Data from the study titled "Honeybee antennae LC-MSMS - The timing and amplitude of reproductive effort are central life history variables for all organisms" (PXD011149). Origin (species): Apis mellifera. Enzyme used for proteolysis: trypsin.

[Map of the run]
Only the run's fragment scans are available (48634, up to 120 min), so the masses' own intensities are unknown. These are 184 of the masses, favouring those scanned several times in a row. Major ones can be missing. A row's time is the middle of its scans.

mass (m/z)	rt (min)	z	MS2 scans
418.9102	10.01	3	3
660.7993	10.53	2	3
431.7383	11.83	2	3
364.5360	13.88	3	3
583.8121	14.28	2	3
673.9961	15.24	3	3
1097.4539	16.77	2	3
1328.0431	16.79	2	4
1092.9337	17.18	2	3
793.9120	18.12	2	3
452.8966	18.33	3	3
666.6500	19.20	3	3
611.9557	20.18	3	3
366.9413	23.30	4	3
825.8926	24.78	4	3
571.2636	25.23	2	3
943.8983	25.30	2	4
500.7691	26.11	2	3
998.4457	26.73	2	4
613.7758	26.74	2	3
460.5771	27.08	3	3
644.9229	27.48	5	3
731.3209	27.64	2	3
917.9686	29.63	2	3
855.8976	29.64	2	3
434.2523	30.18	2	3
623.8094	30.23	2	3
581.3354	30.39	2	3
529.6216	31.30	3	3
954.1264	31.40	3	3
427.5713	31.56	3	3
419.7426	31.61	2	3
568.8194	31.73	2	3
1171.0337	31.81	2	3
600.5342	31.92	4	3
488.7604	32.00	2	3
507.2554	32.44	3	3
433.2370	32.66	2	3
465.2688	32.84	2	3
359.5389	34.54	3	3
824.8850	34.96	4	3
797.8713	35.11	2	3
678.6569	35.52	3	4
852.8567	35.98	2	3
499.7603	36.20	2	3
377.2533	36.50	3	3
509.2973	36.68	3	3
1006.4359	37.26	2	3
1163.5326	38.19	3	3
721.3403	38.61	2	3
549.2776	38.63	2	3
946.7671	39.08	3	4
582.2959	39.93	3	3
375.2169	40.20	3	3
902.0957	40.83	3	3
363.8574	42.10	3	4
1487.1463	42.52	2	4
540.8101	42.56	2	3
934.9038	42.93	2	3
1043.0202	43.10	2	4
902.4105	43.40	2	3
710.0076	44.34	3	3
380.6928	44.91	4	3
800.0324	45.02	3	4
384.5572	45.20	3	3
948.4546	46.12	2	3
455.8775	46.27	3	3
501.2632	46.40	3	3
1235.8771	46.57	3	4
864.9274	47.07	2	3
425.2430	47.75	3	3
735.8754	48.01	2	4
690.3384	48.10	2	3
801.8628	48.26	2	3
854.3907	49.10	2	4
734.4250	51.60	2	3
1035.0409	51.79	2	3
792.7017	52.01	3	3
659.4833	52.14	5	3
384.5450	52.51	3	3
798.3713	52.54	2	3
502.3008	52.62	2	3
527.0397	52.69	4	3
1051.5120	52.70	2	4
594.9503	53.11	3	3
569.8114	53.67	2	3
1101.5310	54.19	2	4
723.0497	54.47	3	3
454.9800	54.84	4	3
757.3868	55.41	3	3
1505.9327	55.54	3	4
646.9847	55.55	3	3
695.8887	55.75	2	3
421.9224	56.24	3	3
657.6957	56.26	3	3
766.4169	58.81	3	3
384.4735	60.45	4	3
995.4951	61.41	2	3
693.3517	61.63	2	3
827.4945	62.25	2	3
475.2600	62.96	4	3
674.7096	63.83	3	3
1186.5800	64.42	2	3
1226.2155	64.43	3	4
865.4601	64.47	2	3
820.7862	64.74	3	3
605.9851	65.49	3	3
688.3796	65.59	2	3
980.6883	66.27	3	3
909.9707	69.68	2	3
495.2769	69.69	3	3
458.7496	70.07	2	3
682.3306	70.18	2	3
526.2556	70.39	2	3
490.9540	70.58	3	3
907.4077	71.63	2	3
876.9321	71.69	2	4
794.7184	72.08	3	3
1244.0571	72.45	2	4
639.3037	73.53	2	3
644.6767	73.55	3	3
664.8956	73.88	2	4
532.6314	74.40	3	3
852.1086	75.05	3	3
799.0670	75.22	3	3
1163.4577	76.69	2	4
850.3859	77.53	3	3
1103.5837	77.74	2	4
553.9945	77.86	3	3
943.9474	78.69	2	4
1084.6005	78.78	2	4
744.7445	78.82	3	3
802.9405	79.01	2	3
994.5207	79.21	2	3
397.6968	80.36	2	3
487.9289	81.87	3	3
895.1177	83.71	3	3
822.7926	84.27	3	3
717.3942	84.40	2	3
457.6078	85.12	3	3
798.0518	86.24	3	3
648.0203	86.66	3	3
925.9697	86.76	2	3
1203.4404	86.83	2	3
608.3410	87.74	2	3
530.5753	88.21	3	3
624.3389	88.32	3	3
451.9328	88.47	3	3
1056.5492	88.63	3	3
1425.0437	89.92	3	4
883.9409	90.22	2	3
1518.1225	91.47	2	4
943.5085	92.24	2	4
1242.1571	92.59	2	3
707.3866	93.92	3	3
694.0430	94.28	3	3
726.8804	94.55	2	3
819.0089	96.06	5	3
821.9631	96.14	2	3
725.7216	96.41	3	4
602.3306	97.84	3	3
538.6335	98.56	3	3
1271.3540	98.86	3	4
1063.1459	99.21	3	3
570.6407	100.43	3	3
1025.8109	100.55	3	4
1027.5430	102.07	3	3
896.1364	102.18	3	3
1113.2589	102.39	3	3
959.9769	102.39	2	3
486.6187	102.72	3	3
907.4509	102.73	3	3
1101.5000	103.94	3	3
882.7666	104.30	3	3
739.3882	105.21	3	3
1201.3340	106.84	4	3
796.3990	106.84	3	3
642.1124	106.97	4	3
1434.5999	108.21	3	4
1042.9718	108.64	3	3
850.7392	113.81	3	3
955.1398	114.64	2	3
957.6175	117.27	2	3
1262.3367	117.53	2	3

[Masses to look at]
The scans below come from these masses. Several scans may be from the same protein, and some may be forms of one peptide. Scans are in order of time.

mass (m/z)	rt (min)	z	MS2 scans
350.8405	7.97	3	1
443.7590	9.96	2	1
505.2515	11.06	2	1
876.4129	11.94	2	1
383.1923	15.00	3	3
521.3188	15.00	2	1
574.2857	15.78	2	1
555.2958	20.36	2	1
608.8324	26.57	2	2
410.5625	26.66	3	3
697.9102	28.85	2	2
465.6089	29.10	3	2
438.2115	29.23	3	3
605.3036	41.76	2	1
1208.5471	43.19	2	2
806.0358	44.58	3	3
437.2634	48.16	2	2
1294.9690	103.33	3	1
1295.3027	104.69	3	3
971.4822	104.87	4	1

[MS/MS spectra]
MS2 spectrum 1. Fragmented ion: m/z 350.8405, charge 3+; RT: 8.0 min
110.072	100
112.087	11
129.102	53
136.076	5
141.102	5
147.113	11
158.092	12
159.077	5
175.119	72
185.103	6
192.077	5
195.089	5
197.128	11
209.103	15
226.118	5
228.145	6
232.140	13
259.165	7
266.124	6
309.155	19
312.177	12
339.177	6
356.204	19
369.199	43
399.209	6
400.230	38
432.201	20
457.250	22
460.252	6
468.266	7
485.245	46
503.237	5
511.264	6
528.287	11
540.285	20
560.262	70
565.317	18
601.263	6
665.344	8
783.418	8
Peptide candidates: {"ASGTGHDLHR": "very high"}
Source protein: Hemicentin-2 isoform X1 (LOC413423, A0A7M7LP23)
Peak annotations: imm H = 110.07 | imm R-NH3 = 112.09 | y1-NH3 = 158.09 | b2 = 159.08 | y1 = 175.12 | y2 = 312.18 | y5²⁺ = 339.18 | HDLH internal = 503.24 | y4 = 540.29
Probably co-isolated: RAQEPVHGR, charge 3, m/z 350.52; its peaks: b2 = 228.15 | y2 = 232.14 | b3 = 356.20 | y3 = 369.20 | y4 = 468.27 | b4 = 485.25 | y5 = 565.32

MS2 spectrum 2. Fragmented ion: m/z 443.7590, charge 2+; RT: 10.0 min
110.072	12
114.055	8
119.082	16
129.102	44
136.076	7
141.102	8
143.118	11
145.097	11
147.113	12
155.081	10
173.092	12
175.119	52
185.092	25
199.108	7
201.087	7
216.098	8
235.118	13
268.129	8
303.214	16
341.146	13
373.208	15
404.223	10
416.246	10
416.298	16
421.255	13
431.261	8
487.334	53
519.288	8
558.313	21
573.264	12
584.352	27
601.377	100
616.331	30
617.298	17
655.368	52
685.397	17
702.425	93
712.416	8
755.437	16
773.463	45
Peptide candidates: {"(+42.01)-AATNAIKR": "very high"}
Source protein: 10 kDa heat shock protein, mitochondrial (552531, A0A7M7RB30)
Peak annotations: b1 = 114.06 | AT-CO internal = 145.10 | AT-H2O internal = 155.08 | AT internal = 173.09 | y1 = 175.12 | b2 = 185.09 | TN internal = 216.10 | b3-H2O = 268.13 | y2 = 303.21 | y3 = 416.30 | y4 = 487.33 | y5-NH3 = 584.35 | y5 = 601.38 | y6-NH3 = 685.40 | y6 = 702.43 | y7 = 773.46

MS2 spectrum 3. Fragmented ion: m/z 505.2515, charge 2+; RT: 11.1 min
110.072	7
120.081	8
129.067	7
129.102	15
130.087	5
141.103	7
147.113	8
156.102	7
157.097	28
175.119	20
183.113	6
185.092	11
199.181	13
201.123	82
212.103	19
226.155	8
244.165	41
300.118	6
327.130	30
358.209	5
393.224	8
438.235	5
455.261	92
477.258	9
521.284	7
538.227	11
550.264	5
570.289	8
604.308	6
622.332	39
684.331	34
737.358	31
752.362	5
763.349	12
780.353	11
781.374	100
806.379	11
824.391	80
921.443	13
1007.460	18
Peptide candidates: {"DIPNDPNPK": "very high"}
Source protein: glutamate dehydrogenase [NAD(P)(+)] (409253, A0A7M7ILW7)
Peak annotations: y1-H2O = 129.10 | y1-NH3 = 130.09 | y1 = 147.11 | a2 = 201.12 | PN internal = 212.10 | y2-H2O = 226.16 | y2 = 244.17 | PND internal = 327.13 | y3 = 358.21 | y4-NH3 = 438.24 | y4 = 455.26 | PNDPN internal = 538.23 | y5 = 570.29 | y6 = 684.33

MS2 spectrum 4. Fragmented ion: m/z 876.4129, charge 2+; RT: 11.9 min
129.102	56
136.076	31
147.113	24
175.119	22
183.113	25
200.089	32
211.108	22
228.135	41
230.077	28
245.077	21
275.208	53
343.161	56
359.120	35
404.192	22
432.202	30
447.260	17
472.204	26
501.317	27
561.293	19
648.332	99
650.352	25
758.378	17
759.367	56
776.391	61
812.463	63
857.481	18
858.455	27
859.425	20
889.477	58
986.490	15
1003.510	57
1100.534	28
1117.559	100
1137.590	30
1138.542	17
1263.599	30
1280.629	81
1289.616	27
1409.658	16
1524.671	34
Peptide candidates: {"LNDEYNNLQSNGDKK": "very high"}
Source protein: Endoplasmic reticulum transmembrane protein (413613, A0A7M7R6L3)
Peak annotations: y1-H2O = 129.10 | imm Y = 136.08 | y1 = 147.11 | b2-NH3 = 211.11 | b2 = 228.14 | ND internal = 230.08 | DE internal = 245.08 | y2 = 275.21 | b3 = 343.16 | NDE internal = 359.12 | y4 = 447.26 | b4 = 472.20 | y5 = 561.29 | y6 = 648.33 | y7-H2O = 758.38 | y7-NH3 = 759.37 | y7 = 776.39 | y8 = 889.48 | y9-NH3 = 986.49 | y9 = 1003.51 | y10-NH3 = 1100.53 | y10 = 1117.56 | y11-NH3 = 1263.60 | y11 = 1280.63 | y12 = 1409.66 | y13 = 1524.67

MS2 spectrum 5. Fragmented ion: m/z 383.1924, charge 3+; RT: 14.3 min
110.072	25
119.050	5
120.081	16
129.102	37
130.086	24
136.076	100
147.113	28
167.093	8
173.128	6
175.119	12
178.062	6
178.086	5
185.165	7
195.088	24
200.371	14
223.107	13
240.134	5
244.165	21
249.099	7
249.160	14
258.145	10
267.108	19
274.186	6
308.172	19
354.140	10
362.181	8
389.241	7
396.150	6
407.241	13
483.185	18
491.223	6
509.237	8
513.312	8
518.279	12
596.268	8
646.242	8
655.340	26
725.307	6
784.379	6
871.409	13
Peptide candidates: {"LYSEHELEK": "very high"}
Source protein: glutamate dehydrogenase [NAD(P)(+)] (409253, A0A7M7ILW7)
Peak annotations: imm H = 110.07 | y1-H2O = 129.10 | y1-NH3 = 130.09 | imm Y = 136.08 | y1 = 147.11 | EH-H2O internal = 249.10 | a2 = 249.16 | y2-H2O = 258.15 | EH internal = 267.11 | SEH internal = 354.14 | y3 = 389.24 | EHE internal = 396.15 | EHEL internal = 509.24 | y4 = 518.28 | y5 = 655.34 | y6 = 784.38 | y7 = 871.41

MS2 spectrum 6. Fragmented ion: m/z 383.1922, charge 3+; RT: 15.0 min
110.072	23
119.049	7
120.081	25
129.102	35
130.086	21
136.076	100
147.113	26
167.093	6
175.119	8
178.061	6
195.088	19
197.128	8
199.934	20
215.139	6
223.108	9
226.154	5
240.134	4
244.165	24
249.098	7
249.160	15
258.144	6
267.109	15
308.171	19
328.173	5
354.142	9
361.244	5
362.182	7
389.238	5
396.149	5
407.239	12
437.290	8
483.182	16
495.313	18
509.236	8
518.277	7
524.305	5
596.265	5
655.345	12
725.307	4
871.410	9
The same precursor as scan 5. The peaks in common include that scan's y1, y3, y4, y5 and y7.
Peptide candidates: {"LYSEHELEK": "very high"}
Source protein: glutamate dehydrogenase [NAD(P)(+)] (409253, A0A7M7ILW7)
Peak annotations: imm H = 110.07 | y1-H2O = 129.10 | y1-NH3 = 130.09 | imm Y = 136.08 | y1 = 147.11 | EH-H2O internal = 249.10 | a2 = 249.16 | y2-H2O = 258.14 | EH internal = 267.11 | y5²⁺ = 328.17 | SEH internal = 354.14 | y3 = 389.24 | EHE internal = 396.15 | SEHE internal = 483.18 | y8-NH3²⁺ = 509.24 | y4 = 518.28 | y5 = 655.35 | y7 = 871.41

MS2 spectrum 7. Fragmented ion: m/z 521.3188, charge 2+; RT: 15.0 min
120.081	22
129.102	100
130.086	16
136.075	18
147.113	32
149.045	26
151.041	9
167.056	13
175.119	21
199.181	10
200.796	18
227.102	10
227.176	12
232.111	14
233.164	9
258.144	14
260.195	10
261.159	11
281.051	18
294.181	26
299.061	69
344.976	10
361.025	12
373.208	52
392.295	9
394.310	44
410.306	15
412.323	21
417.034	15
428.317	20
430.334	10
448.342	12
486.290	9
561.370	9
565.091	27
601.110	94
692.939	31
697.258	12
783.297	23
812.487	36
Peptide candidates: {"TKGGIVLPEK": "high"}
Source protein: 10 kDa heat shock protein, mitochondrial (552531, A0A7M7RB30)
Peak annotations: y1-H2O = 129.10 | y1-NH3 = 130.09 | y1 = 147.11 | y2-H2O = 258.14 | y3 = 373.21 | y4 = 486.29 | y8 = 812.49

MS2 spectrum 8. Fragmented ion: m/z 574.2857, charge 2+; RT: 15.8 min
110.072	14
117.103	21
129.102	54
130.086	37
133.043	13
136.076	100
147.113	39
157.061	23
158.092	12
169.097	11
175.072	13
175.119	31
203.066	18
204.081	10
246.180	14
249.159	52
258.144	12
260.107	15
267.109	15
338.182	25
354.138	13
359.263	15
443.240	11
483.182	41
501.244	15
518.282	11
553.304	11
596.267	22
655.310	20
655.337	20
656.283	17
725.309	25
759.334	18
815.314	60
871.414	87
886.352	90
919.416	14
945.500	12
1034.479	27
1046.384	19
Same neutral mass as scan 5, in a different charge state. Recurring here: that scan's y1, y4, y5 and y7.
Peptide candidates: {"LYSEHELEK": "very high"}
Source protein: glutamate dehydrogenase [NAD(P)(+)] (409253, A0A7M7ILW7)
Peak annotations: imm H = 110.07 | y1-H2O = 129.10 | y1-NH3 = 130.09 | imm Y = 136.08 | y1 = 147.11 | a2 = 249.16 | y2-H2O = 258.14 | SEH internal = 354.14 | SEHE internal = 483.18 | y4 = 518.28 | y5 = 655.34 | b6 = 759.33 | y7 = 871.41 | y8 = 1034.48

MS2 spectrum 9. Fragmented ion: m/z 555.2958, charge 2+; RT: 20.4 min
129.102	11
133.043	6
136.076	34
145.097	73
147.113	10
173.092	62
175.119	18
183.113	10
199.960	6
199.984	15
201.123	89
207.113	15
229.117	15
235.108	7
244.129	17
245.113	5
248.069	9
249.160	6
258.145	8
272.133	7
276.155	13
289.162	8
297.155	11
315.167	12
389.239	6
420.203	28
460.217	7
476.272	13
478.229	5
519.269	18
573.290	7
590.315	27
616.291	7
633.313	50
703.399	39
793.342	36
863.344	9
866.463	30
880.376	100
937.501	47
Peptide candidates: {"TAAYINSIEK": "very high"}
Source protein: glutamate dehydrogenase [NAD(P)(+)] (409253, A0A7M7ILW7)
Peak annotations: y1-H2O = 129.10 | imm Y = 136.08 | a2 = 145.10 | y1 = 147.11 | b2 = 173.09 | SI-H2O internal = 183.11 | SI internal = 201.12 | AY-CO internal = 207.11 | AY internal = 235.11 | b3 = 244.13 | y2-H2O = 258.15 | y2 = 276.16 | INS-H2O internal = 297.16 | INS internal = 315.17 | y3 = 389.24 | y4 = 476.27 | YINS internal = 478.23 | y5-NH3 = 573.29 | y5 = 590.32 | y6 = 703.40 | y7 = 866.46 | y8 = 937.50

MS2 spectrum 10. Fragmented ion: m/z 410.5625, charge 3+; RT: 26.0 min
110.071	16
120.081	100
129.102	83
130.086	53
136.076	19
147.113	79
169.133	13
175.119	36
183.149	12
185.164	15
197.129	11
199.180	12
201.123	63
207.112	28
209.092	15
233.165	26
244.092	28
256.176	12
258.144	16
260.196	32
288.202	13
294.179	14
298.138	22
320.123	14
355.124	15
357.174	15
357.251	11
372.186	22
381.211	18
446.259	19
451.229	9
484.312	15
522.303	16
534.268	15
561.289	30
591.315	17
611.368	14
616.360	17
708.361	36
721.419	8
Peptide candidates: {"NKELEDQLIK": "high"}
Source protein: Endoplasmic reticulum transmembrane protein (413613, A0A7M7R6L3)
Peak annotations: y1-H2O = 129.10 | y1-NH3 = 130.09 | y1 = 147.11 | y2 = 260.20 | DQL internal = 357.17 | b3 = 372.19 | y4-NH3 = 484.31 | y5 = 616.36

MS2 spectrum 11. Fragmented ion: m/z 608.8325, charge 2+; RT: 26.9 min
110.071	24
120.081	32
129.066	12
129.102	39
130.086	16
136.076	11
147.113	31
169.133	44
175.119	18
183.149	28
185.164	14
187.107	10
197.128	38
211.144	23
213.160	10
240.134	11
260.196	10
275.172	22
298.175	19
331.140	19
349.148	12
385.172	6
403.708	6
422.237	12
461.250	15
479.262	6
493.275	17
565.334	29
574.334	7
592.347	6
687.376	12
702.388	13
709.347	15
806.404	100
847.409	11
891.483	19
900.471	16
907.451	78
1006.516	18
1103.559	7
Peptide candidates: {"IPVTPSEAFQK": "very high"}
Source protein: glutamate dehydrogenase [NAD(P)(+)] (409253, A0A7M7ILW7)
Peak annotations: imm F = 120.08 | y1-H2O = 129.10 | y1-NH3 = 130.09 | y1 = 147.11 | PV-CO internal = 169.13 | a2 = 183.15 | PV internal = 197.13 | b2 = 211.14 | y2 = 275.17 | PVT internal = 298.18 | PSEA internal = 385.17 | y7²⁺ = 403.71 | y3 = 422.24 | y4 = 493.28 | y6 = 709.35 | y7 = 806.40 | y8 = 907.45 | y9 = 1006.52 | y10 = 1103.56
Probably co-isolated: EIVHLQAGQC(+57.02)GNQIGAK, charge 3, m/z 608.31; its peaks: b4 = 479.26 | b5 = 592.35 | y7 = 687.38 | y8 = 847.41

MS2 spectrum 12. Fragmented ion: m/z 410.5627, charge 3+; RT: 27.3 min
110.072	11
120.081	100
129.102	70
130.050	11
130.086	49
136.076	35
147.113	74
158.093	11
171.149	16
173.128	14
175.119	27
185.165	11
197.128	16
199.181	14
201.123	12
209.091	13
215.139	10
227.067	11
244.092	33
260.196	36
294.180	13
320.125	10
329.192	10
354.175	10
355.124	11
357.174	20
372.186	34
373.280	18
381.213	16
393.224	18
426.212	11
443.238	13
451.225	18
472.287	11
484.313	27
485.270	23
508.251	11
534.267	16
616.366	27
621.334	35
Same precursor as scan 10. The peaks in common include that scan's b3, y1, y2 and y5.
Peptide candidates: {"NKELEDQLIK": "very high"}
Source protein: Endoplasmic reticulum transmembrane protein (413613, A0A7M7R6L3)
Peak annotations: y1-H2O = 129.10 | y1-NH3 = 130.09 | y1 = 147.11 | y2 = 260.20 | b3-H2O = 354.18 | DQL internal = 357.17 | b3 = 372.19 | y3 = 373.28 | y4-NH3 = 484.31 | b4 = 485.27 | y5 = 616.37

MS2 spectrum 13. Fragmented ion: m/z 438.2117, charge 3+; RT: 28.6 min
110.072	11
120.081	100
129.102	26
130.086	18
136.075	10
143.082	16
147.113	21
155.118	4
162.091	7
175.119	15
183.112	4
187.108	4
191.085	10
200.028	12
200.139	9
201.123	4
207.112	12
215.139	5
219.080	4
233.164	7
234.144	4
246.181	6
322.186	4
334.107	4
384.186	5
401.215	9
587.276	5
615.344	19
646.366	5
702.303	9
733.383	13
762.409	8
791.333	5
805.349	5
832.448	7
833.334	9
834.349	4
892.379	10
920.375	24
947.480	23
Peptide candidates: {"FSMDVSRDEVK": "very high"}
Source protein: glutamate dehydrogenase [NAD(P)(+)] (409253, A0A7M7ILW7)
Peak annotations: imm F = 120.08 | y1-H2O = 129.10 | y1-NH3 = 130.09 | y1 = 147.11 | VS internal = 187.11 | SM-CO internal = 191.09 | a2 = 207.11 | SM internal = 219.08 | y2 = 246.18 | SMD internal = 334.11 | y6 = 733.38 | y7 = 832.45 | y8 = 947.48

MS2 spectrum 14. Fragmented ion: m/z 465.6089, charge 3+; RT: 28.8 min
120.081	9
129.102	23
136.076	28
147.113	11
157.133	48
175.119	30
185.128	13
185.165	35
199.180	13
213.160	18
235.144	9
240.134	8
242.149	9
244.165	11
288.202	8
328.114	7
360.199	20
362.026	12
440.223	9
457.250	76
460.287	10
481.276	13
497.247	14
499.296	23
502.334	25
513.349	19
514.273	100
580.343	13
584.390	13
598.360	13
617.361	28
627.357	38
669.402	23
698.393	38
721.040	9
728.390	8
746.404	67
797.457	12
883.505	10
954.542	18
Peptide candidates: {"VLQGTVVAIGPGQR": "very high"}
Source protein: 10 kDa heat shock protein, mitochondrial (552531, A0A7M7RB30)
Peak annotations: AI-CO internal = 157.13 | y1 = 175.12 | AI internal = 185.13 | a2 = 185.17 | b2 = 213.16 | LQ internal = 242.15 | y3 = 360.20 | y4-NH3 = 440.22 | y4 = 457.25 | b5-H2O = 481.28 | y5-NH3 = 497.25 | y5 = 514.27 | b6-H2O = 580.34 | b6 = 598.36 | y6 = 627.36 | y7 = 698.39 | y8 = 797.46

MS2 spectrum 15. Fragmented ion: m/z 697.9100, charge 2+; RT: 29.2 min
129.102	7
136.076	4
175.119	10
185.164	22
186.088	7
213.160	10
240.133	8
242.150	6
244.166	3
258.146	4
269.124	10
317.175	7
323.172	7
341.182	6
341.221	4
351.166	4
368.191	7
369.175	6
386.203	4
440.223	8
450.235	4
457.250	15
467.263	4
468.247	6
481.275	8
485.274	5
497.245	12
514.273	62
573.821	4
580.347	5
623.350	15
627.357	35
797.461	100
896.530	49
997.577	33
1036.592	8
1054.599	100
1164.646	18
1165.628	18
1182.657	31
Same neutral mass as scan 14, in a different charge state and at about the same time. Shared peaks include that scan's b2, y1, y4, y5, y6 and y8.
Peptide candidates: {"VLQGTVVAIGPGQR": "very high"}
Source protein: 10 kDa heat shock protein, mitochondrial (552531, A0A7M7RB30)
Peak annotations: y1 = 175.12 | a2 = 185.16 | QG internal = 186.09 | b2 = 213.16 | GTV-H2O internal = 240.13 | LQ internal = 242.15 | GTV internal = 258.15 | b3 = 341.22 | QGTV internal = 386.20 | y4-NH3 = 440.22 | y4 = 457.25 | b5-H2O = 481.28 | y5-NH3 = 497.25 | y5 = 514.27 | b6-H2O = 580.35 | y6 = 627.36 | y8 = 797.46 | y9 = 896.53 | y10 = 997.58 | y11-H2O = 1036.59 | y11 = 1054.60 | y12-H2O = 1164.65 | y12-NH3 = 1165.63 | y12 = 1182.66

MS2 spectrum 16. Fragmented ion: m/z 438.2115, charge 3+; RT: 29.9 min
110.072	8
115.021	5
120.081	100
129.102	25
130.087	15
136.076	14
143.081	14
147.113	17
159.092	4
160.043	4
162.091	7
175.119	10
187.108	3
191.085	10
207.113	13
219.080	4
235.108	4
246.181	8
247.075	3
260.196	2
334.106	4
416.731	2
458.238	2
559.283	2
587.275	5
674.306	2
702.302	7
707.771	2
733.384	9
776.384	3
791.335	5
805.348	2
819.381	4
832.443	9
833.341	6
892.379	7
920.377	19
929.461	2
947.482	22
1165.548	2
The same precursor as scan 13. Shared peaks include that scan's y1, y2, y6, y7 and y8.
Peptide candidates: {"FSMDVSRDEVK": "very high"}
Source protein: glutamate dehydrogenase [NAD(P)(+)] (409253, A0A7M7ILW7)
Peak annotations: imm F = 120.08 | y1-H2O = 129.10 | y1-NH3 = 130.09 | y1 = 147.11 | VS internal = 187.11 | SM-CO internal = 191.09 | a2 = 207.11 | SM internal = 219.08 | b2 = 235.11 | y2 = 246.18 | MD internal = 247.08 | SMD internal = 334.11 | y7²⁺ = 416.73 | DVSR internal = 458.24 | y6 = 733.38 | y7 = 832.44 | y8-H2O = 929.46 | y8 = 947.48 | y10 = 1165.55

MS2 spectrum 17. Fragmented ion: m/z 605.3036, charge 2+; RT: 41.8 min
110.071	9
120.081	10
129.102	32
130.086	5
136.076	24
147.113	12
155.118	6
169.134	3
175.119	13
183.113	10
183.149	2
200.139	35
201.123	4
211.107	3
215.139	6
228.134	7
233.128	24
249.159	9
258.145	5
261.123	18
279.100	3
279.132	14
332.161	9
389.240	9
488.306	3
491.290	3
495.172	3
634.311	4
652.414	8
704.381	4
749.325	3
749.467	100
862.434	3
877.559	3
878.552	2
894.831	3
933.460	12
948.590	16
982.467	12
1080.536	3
Peptide candidates: {"NLDYTDVLEK": "very high"}
Source protein: RNA-splicing ligase RtcB homolog (409653, A0A7M7R611)
Peak annotations: y1-H2O = 129.10 | y1-NH3 = 130.09 | imm Y = 136.08 | y1 = 147.11 | a2 = 200.14 | b2-NH3 = 211.11 | b2 = 228.13 | y2-H2O = 258.15 | y3 = 389.24 | y4 = 488.31 | DYTD internal = 495.17 | y6 = 704.38 | y8 = 982.47

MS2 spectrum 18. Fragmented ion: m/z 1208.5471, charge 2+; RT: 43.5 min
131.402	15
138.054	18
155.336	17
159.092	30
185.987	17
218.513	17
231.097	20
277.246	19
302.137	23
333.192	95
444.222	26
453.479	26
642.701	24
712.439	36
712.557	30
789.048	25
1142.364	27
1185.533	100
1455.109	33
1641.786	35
Peptide candidates: {"TESTQNDLNEVHNEEITEWK": "low"}
Source protein: Endoplasmic reticulum transmembrane protein (413613, A0A7M7R6L3), if the peptide is right
Peak annotations: imm W = 159.09 | b2 = 231.10 | y2 = 333.19 | y3-H2O = 444.22 | y9 = 1185.53

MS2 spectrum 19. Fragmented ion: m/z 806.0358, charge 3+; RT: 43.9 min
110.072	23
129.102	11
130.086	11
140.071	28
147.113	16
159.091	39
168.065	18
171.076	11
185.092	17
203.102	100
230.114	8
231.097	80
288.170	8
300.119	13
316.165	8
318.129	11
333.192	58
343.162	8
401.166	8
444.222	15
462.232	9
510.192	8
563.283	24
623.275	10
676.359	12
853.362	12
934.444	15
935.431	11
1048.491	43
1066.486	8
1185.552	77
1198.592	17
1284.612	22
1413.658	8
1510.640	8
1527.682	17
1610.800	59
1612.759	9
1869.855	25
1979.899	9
Peptide candidates: {"TESTQNDLNEVHNEEITEWK": "very high"}
Source protein: Endoplasmic reticulum transmembrane protein (413613, A0A7M7R6L3)
Peak annotations: imm H = 110.07 | y1-H2O = 129.10 | y1-NH3 = 130.09 | y1 = 147.11 | imm W = 159.09 | a2 = 203.10 | TQ internal = 230.11 | b2 = 231.10 | b3-H2O = 300.12 | y2-NH3 = 316.17 | b3 = 318.13 | y2 = 333.19 | NDL internal = 343.16 | b4-H2O = 401.17 | y3-H2O = 444.22 | y3 = 462.23 | HNEE internal = 510.19 | y4 = 563.28 | y5 = 676.36 | y7 = 934.44 | y15²⁺ = 935.43 | y8 = 1048.49 | y9 = 1185.55 | y10 = 1284.61 | y11 = 1413.66 | y15 = 1869.86 | y16-H2O = 1979.90

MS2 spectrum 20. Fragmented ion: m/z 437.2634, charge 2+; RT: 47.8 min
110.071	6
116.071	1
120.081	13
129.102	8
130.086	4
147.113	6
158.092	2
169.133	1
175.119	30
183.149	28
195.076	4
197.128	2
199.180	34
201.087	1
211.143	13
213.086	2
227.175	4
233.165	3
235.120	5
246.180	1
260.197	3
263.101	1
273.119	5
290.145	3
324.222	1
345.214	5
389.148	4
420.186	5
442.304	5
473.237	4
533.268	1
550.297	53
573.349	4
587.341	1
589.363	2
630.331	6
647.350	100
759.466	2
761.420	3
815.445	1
Peptide candidates: {"LIPLFDR": "high"}
Source protein: 10 kDa heat shock protein, mitochondrial (552531, A0A7M7RB30)
Peak annotations: imm F = 120.08 | y1-NH3 = 158.09 | y1 = 175.12 | IP-CO internal = 183.15 | a2 = 199.18 | IP internal = 211.14 | b2 = 227.18 | FD internal = 263.10 | y2-NH3 = 273.12 | y2 = 290.15 | y3-NH3 = 420.19 | PLFD internal = 473.24 | y4-NH3 = 533.27 | y4 = 550.30 | y5 = 647.35

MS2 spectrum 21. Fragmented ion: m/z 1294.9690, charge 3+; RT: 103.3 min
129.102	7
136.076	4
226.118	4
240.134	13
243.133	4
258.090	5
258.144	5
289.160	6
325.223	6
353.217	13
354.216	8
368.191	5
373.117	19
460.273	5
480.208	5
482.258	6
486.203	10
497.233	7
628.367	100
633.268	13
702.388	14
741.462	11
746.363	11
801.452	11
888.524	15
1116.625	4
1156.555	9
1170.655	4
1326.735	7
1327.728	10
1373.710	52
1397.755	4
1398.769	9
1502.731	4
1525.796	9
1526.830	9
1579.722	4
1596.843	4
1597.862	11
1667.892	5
Peptide candidates: {"IENGTIVGFPGAKPYEGENLMYEPC(+57.02)DIFIPAAIEK": "low"}
Source protein: glutamate dehydrogenase [NAD(P)(+)] (409253, A0A7M7ILW7), if the peptide is right
Peak annotations: y1-H2O = 129.10 | imm Y = 136.08 | PGA internal = 226.12 | PAA internal = 240.13 | b2 = 243.13 | PC(+57.02) internal = 258.09 | y2-H2O = 258.14 | IPAA internal = 353.22 | PC(+57.02)D internal = 373.12 | y4 = 460.27 | PAAIE internal = 482.26 | PC(+57.02)DI internal = 486.20 | b5-H2O = 497.23 | y6 = 628.37 | PC(+57.02)DIF internal = 633.27 | y7 = 741.46 | y8 = 888.52 | y10 = 1116.63 | y12 = 1373.71 | y13 = 1502.73 | b15-H2O = 1526.83

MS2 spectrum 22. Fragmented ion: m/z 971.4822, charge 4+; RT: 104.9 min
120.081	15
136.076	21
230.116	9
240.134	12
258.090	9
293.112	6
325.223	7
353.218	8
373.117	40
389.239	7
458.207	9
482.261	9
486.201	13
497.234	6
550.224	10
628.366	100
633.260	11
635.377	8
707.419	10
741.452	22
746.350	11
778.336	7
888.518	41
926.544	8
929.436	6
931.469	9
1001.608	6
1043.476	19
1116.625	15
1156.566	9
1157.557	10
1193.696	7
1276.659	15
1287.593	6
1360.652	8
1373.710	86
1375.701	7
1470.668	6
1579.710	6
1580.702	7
Peptide candidates: {"IENGTIVGFPGAKPYEGENLMYEPC(+57.02)DIFIPAAIEK": "low"}
Source protein: glutamate dehydrogenase [NAD(P)(+)] (409253, A0A7M7ILW7), if the peptide is right
Peak annotations: imm F = 120.08 | imm Y = 136.08 | PAA internal = 240.13 | PC(+57.02) internal = 258.09 | YE internal = 293.11 | IPAA internal = 353.22 | PC(+57.02)D internal = 373.12 | y3 = 389.24 | PAAIE internal = 482.26 | PC(+57.02)DI internal = 486.20 | b5-H2O = 497.23 | y6 = 628.37 | y7 = 741.45 | PC(+57.02)DIFI internal = 746.35 | y8 = 888.52 | y9 = 1001.61 | y10 = 1116.63 | y11 = 1276.66 | y12 = 1373.71

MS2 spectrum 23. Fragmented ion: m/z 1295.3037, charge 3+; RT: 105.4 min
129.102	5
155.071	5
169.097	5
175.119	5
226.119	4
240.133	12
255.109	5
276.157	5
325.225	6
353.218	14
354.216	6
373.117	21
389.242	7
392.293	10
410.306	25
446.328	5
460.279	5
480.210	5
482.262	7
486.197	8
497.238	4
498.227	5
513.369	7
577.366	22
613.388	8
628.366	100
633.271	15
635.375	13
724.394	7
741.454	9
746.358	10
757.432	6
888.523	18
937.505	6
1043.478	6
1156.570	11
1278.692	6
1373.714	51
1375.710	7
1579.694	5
Peptide candidates: {"IENGTIVGFPGAKPYEGENLMYEPC(+57.02)DIFIPAAIEK via the M+1 peak": "low", "IENGTIVGFPGAKPYEGEN(+0.98)LMYEPC(+57.02)DIFIPAAIEK": "very low"}
The extra dalton could be deamidation or an isotope peak.
Source protein: glutamate dehydrogenase [NAD(P)(+)] (409253, A0A7M7ILW7), if the peptide is right
Peak annotations for the first candidate: y1-H2O = 129.10 | PA internal = 169.10 | PGA internal = 226.12 | PAA internal = 240.13 | y2 = 276.16 | IPAA internal = 353.22 | PGAK internal = 354.22 | PC(+57.02)D internal = 373.12 | y3 = 389.24 | y4 = 460.28 | PAAIE internal = 482.26 | b5-H2O = 497.24 | b5-NH3 = 498.23 | y6 = 628.37 | PC(+57.02)DIF internal = 633.27 | y7 = 741.45 | PC(+57.02)DIFI internal = 746.36 | y8 = 888.52 | y12 = 1373.71

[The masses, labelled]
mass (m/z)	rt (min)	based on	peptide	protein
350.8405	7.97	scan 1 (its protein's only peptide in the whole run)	ASGTGHDLHR	Hemicentin-2 isoform X1 (A0A7M7LP23) (rests on one peptide)
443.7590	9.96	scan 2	(+42.01)-AATNAIKR	10 kDa heat shock protein, mitochondrial (A0A7M7RB30)
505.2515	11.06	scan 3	DIPNDPNPK	glutamate dehydrogenase [NAD(P)(+)] (A0A7M7ILW7)
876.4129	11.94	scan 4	LNDEYNNLQSNGDKK	Endoplasmic reticulum transmembrane protein (A0A7M7R6L3)
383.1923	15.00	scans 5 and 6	LYSEHELEK	glutamate dehydrogenase [NAD(P)(+)] (A0A7M7ILW7)
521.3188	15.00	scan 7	TKGGIVLPEK	10 kDa heat shock protein, mitochondrial (A0A7M7RB30)
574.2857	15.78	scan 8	LYSEHELEK	glutamate dehydrogenase [NAD(P)(+)] (A0A7M7ILW7)
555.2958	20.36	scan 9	TAAYINSIEK	glutamate dehydrogenase [NAD(P)(+)] (A0A7M7ILW7)
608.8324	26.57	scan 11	IPVTPSEAFQK	glutamate dehydrogenase [NAD(P)(+)] (A0A7M7ILW7)
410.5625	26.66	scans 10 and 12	NKELEDQLIK	Endoplasmic reticulum transmembrane protein (A0A7M7R6L3)
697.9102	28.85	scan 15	VLQGTVVAIGPGQR	10 kDa heat shock protein, mitochondrial (A0A7M7RB30)
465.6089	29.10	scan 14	VLQGTVVAIGPGQR	10 kDa heat shock protein, mitochondrial (A0A7M7RB30)
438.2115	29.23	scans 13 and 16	FSMDVSRDEVK	glutamate dehydrogenase [NAD(P)(+)] (A0A7M7ILW7)
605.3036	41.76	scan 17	NLDYTDVLEK	RNA-splicing ligase RtcB homolog (A0A7M7R611)
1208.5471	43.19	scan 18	TESTQNDLNEVHNEEITEWK (uncertain)	Endoplasmic reticulum transmembrane protein (A0A7M7R6L3), if the peptide is right
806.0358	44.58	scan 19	TESTQNDLNEVHNEEITEWK	Endoplasmic reticulum transmembrane protein (A0A7M7R6L3)
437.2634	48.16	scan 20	LIPLFDR	10 kDa heat shock protein, mitochondrial (A0A7M7RB30)
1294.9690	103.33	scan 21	IENGTIVGFPGAKPYEGENLMYEPC(+57.02)DIFIPAAIEK (uncertain)	glutamate dehydrogenase [NAD(P)(+)] (A0A7M7ILW7), if the peptide is right
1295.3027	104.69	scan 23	IENGTIVGFPGAKPYEGENLMYEPC(+57.02)DIFIPAAIEK via the M+1 peak (only a guess)	glutamate dehydrogenase [NAD(P)(+)] (A0A7M7ILW7), if the peptide is right
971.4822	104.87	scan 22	IENGTIVGFPGAKPYEGENLMYEPC(+57.02)DIFIPAAIEK (uncertain)	glutamate dehydrogenase [NAD(P)(+)] (A0A7M7ILW7), if the peptide is right

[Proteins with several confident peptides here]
- Scans 2, 7, 14, 15 and 20: 4 peptides of 10 kDa heat shock protein, mitochondrial (552531, A0A7M7RB30). These scans cover residues 2-16, 28-37 and 42-55 of its 104 residues.
- Scans 3, 5, 6, 8, 9, 11, 13 and 16: 5 peptides of glutamate dehydrogenase [NAD(P)(+)] (409253, A0A7M7ILW7). These scans cover residues 50-58, 147-157, 187-195, 514-524 and 565-574 of its 586 residues. Scans 21, 22 and 23 may belong here too.
- Scans 4, 10, 12 and 19: 3 peptides of Endoplasmic reticulum transmembrane protein (413613, A0A7M7R6L3). These scans cover residues 153-172, 182-191 and 213-227 of its 229 residues. Scan 18 may belong here too.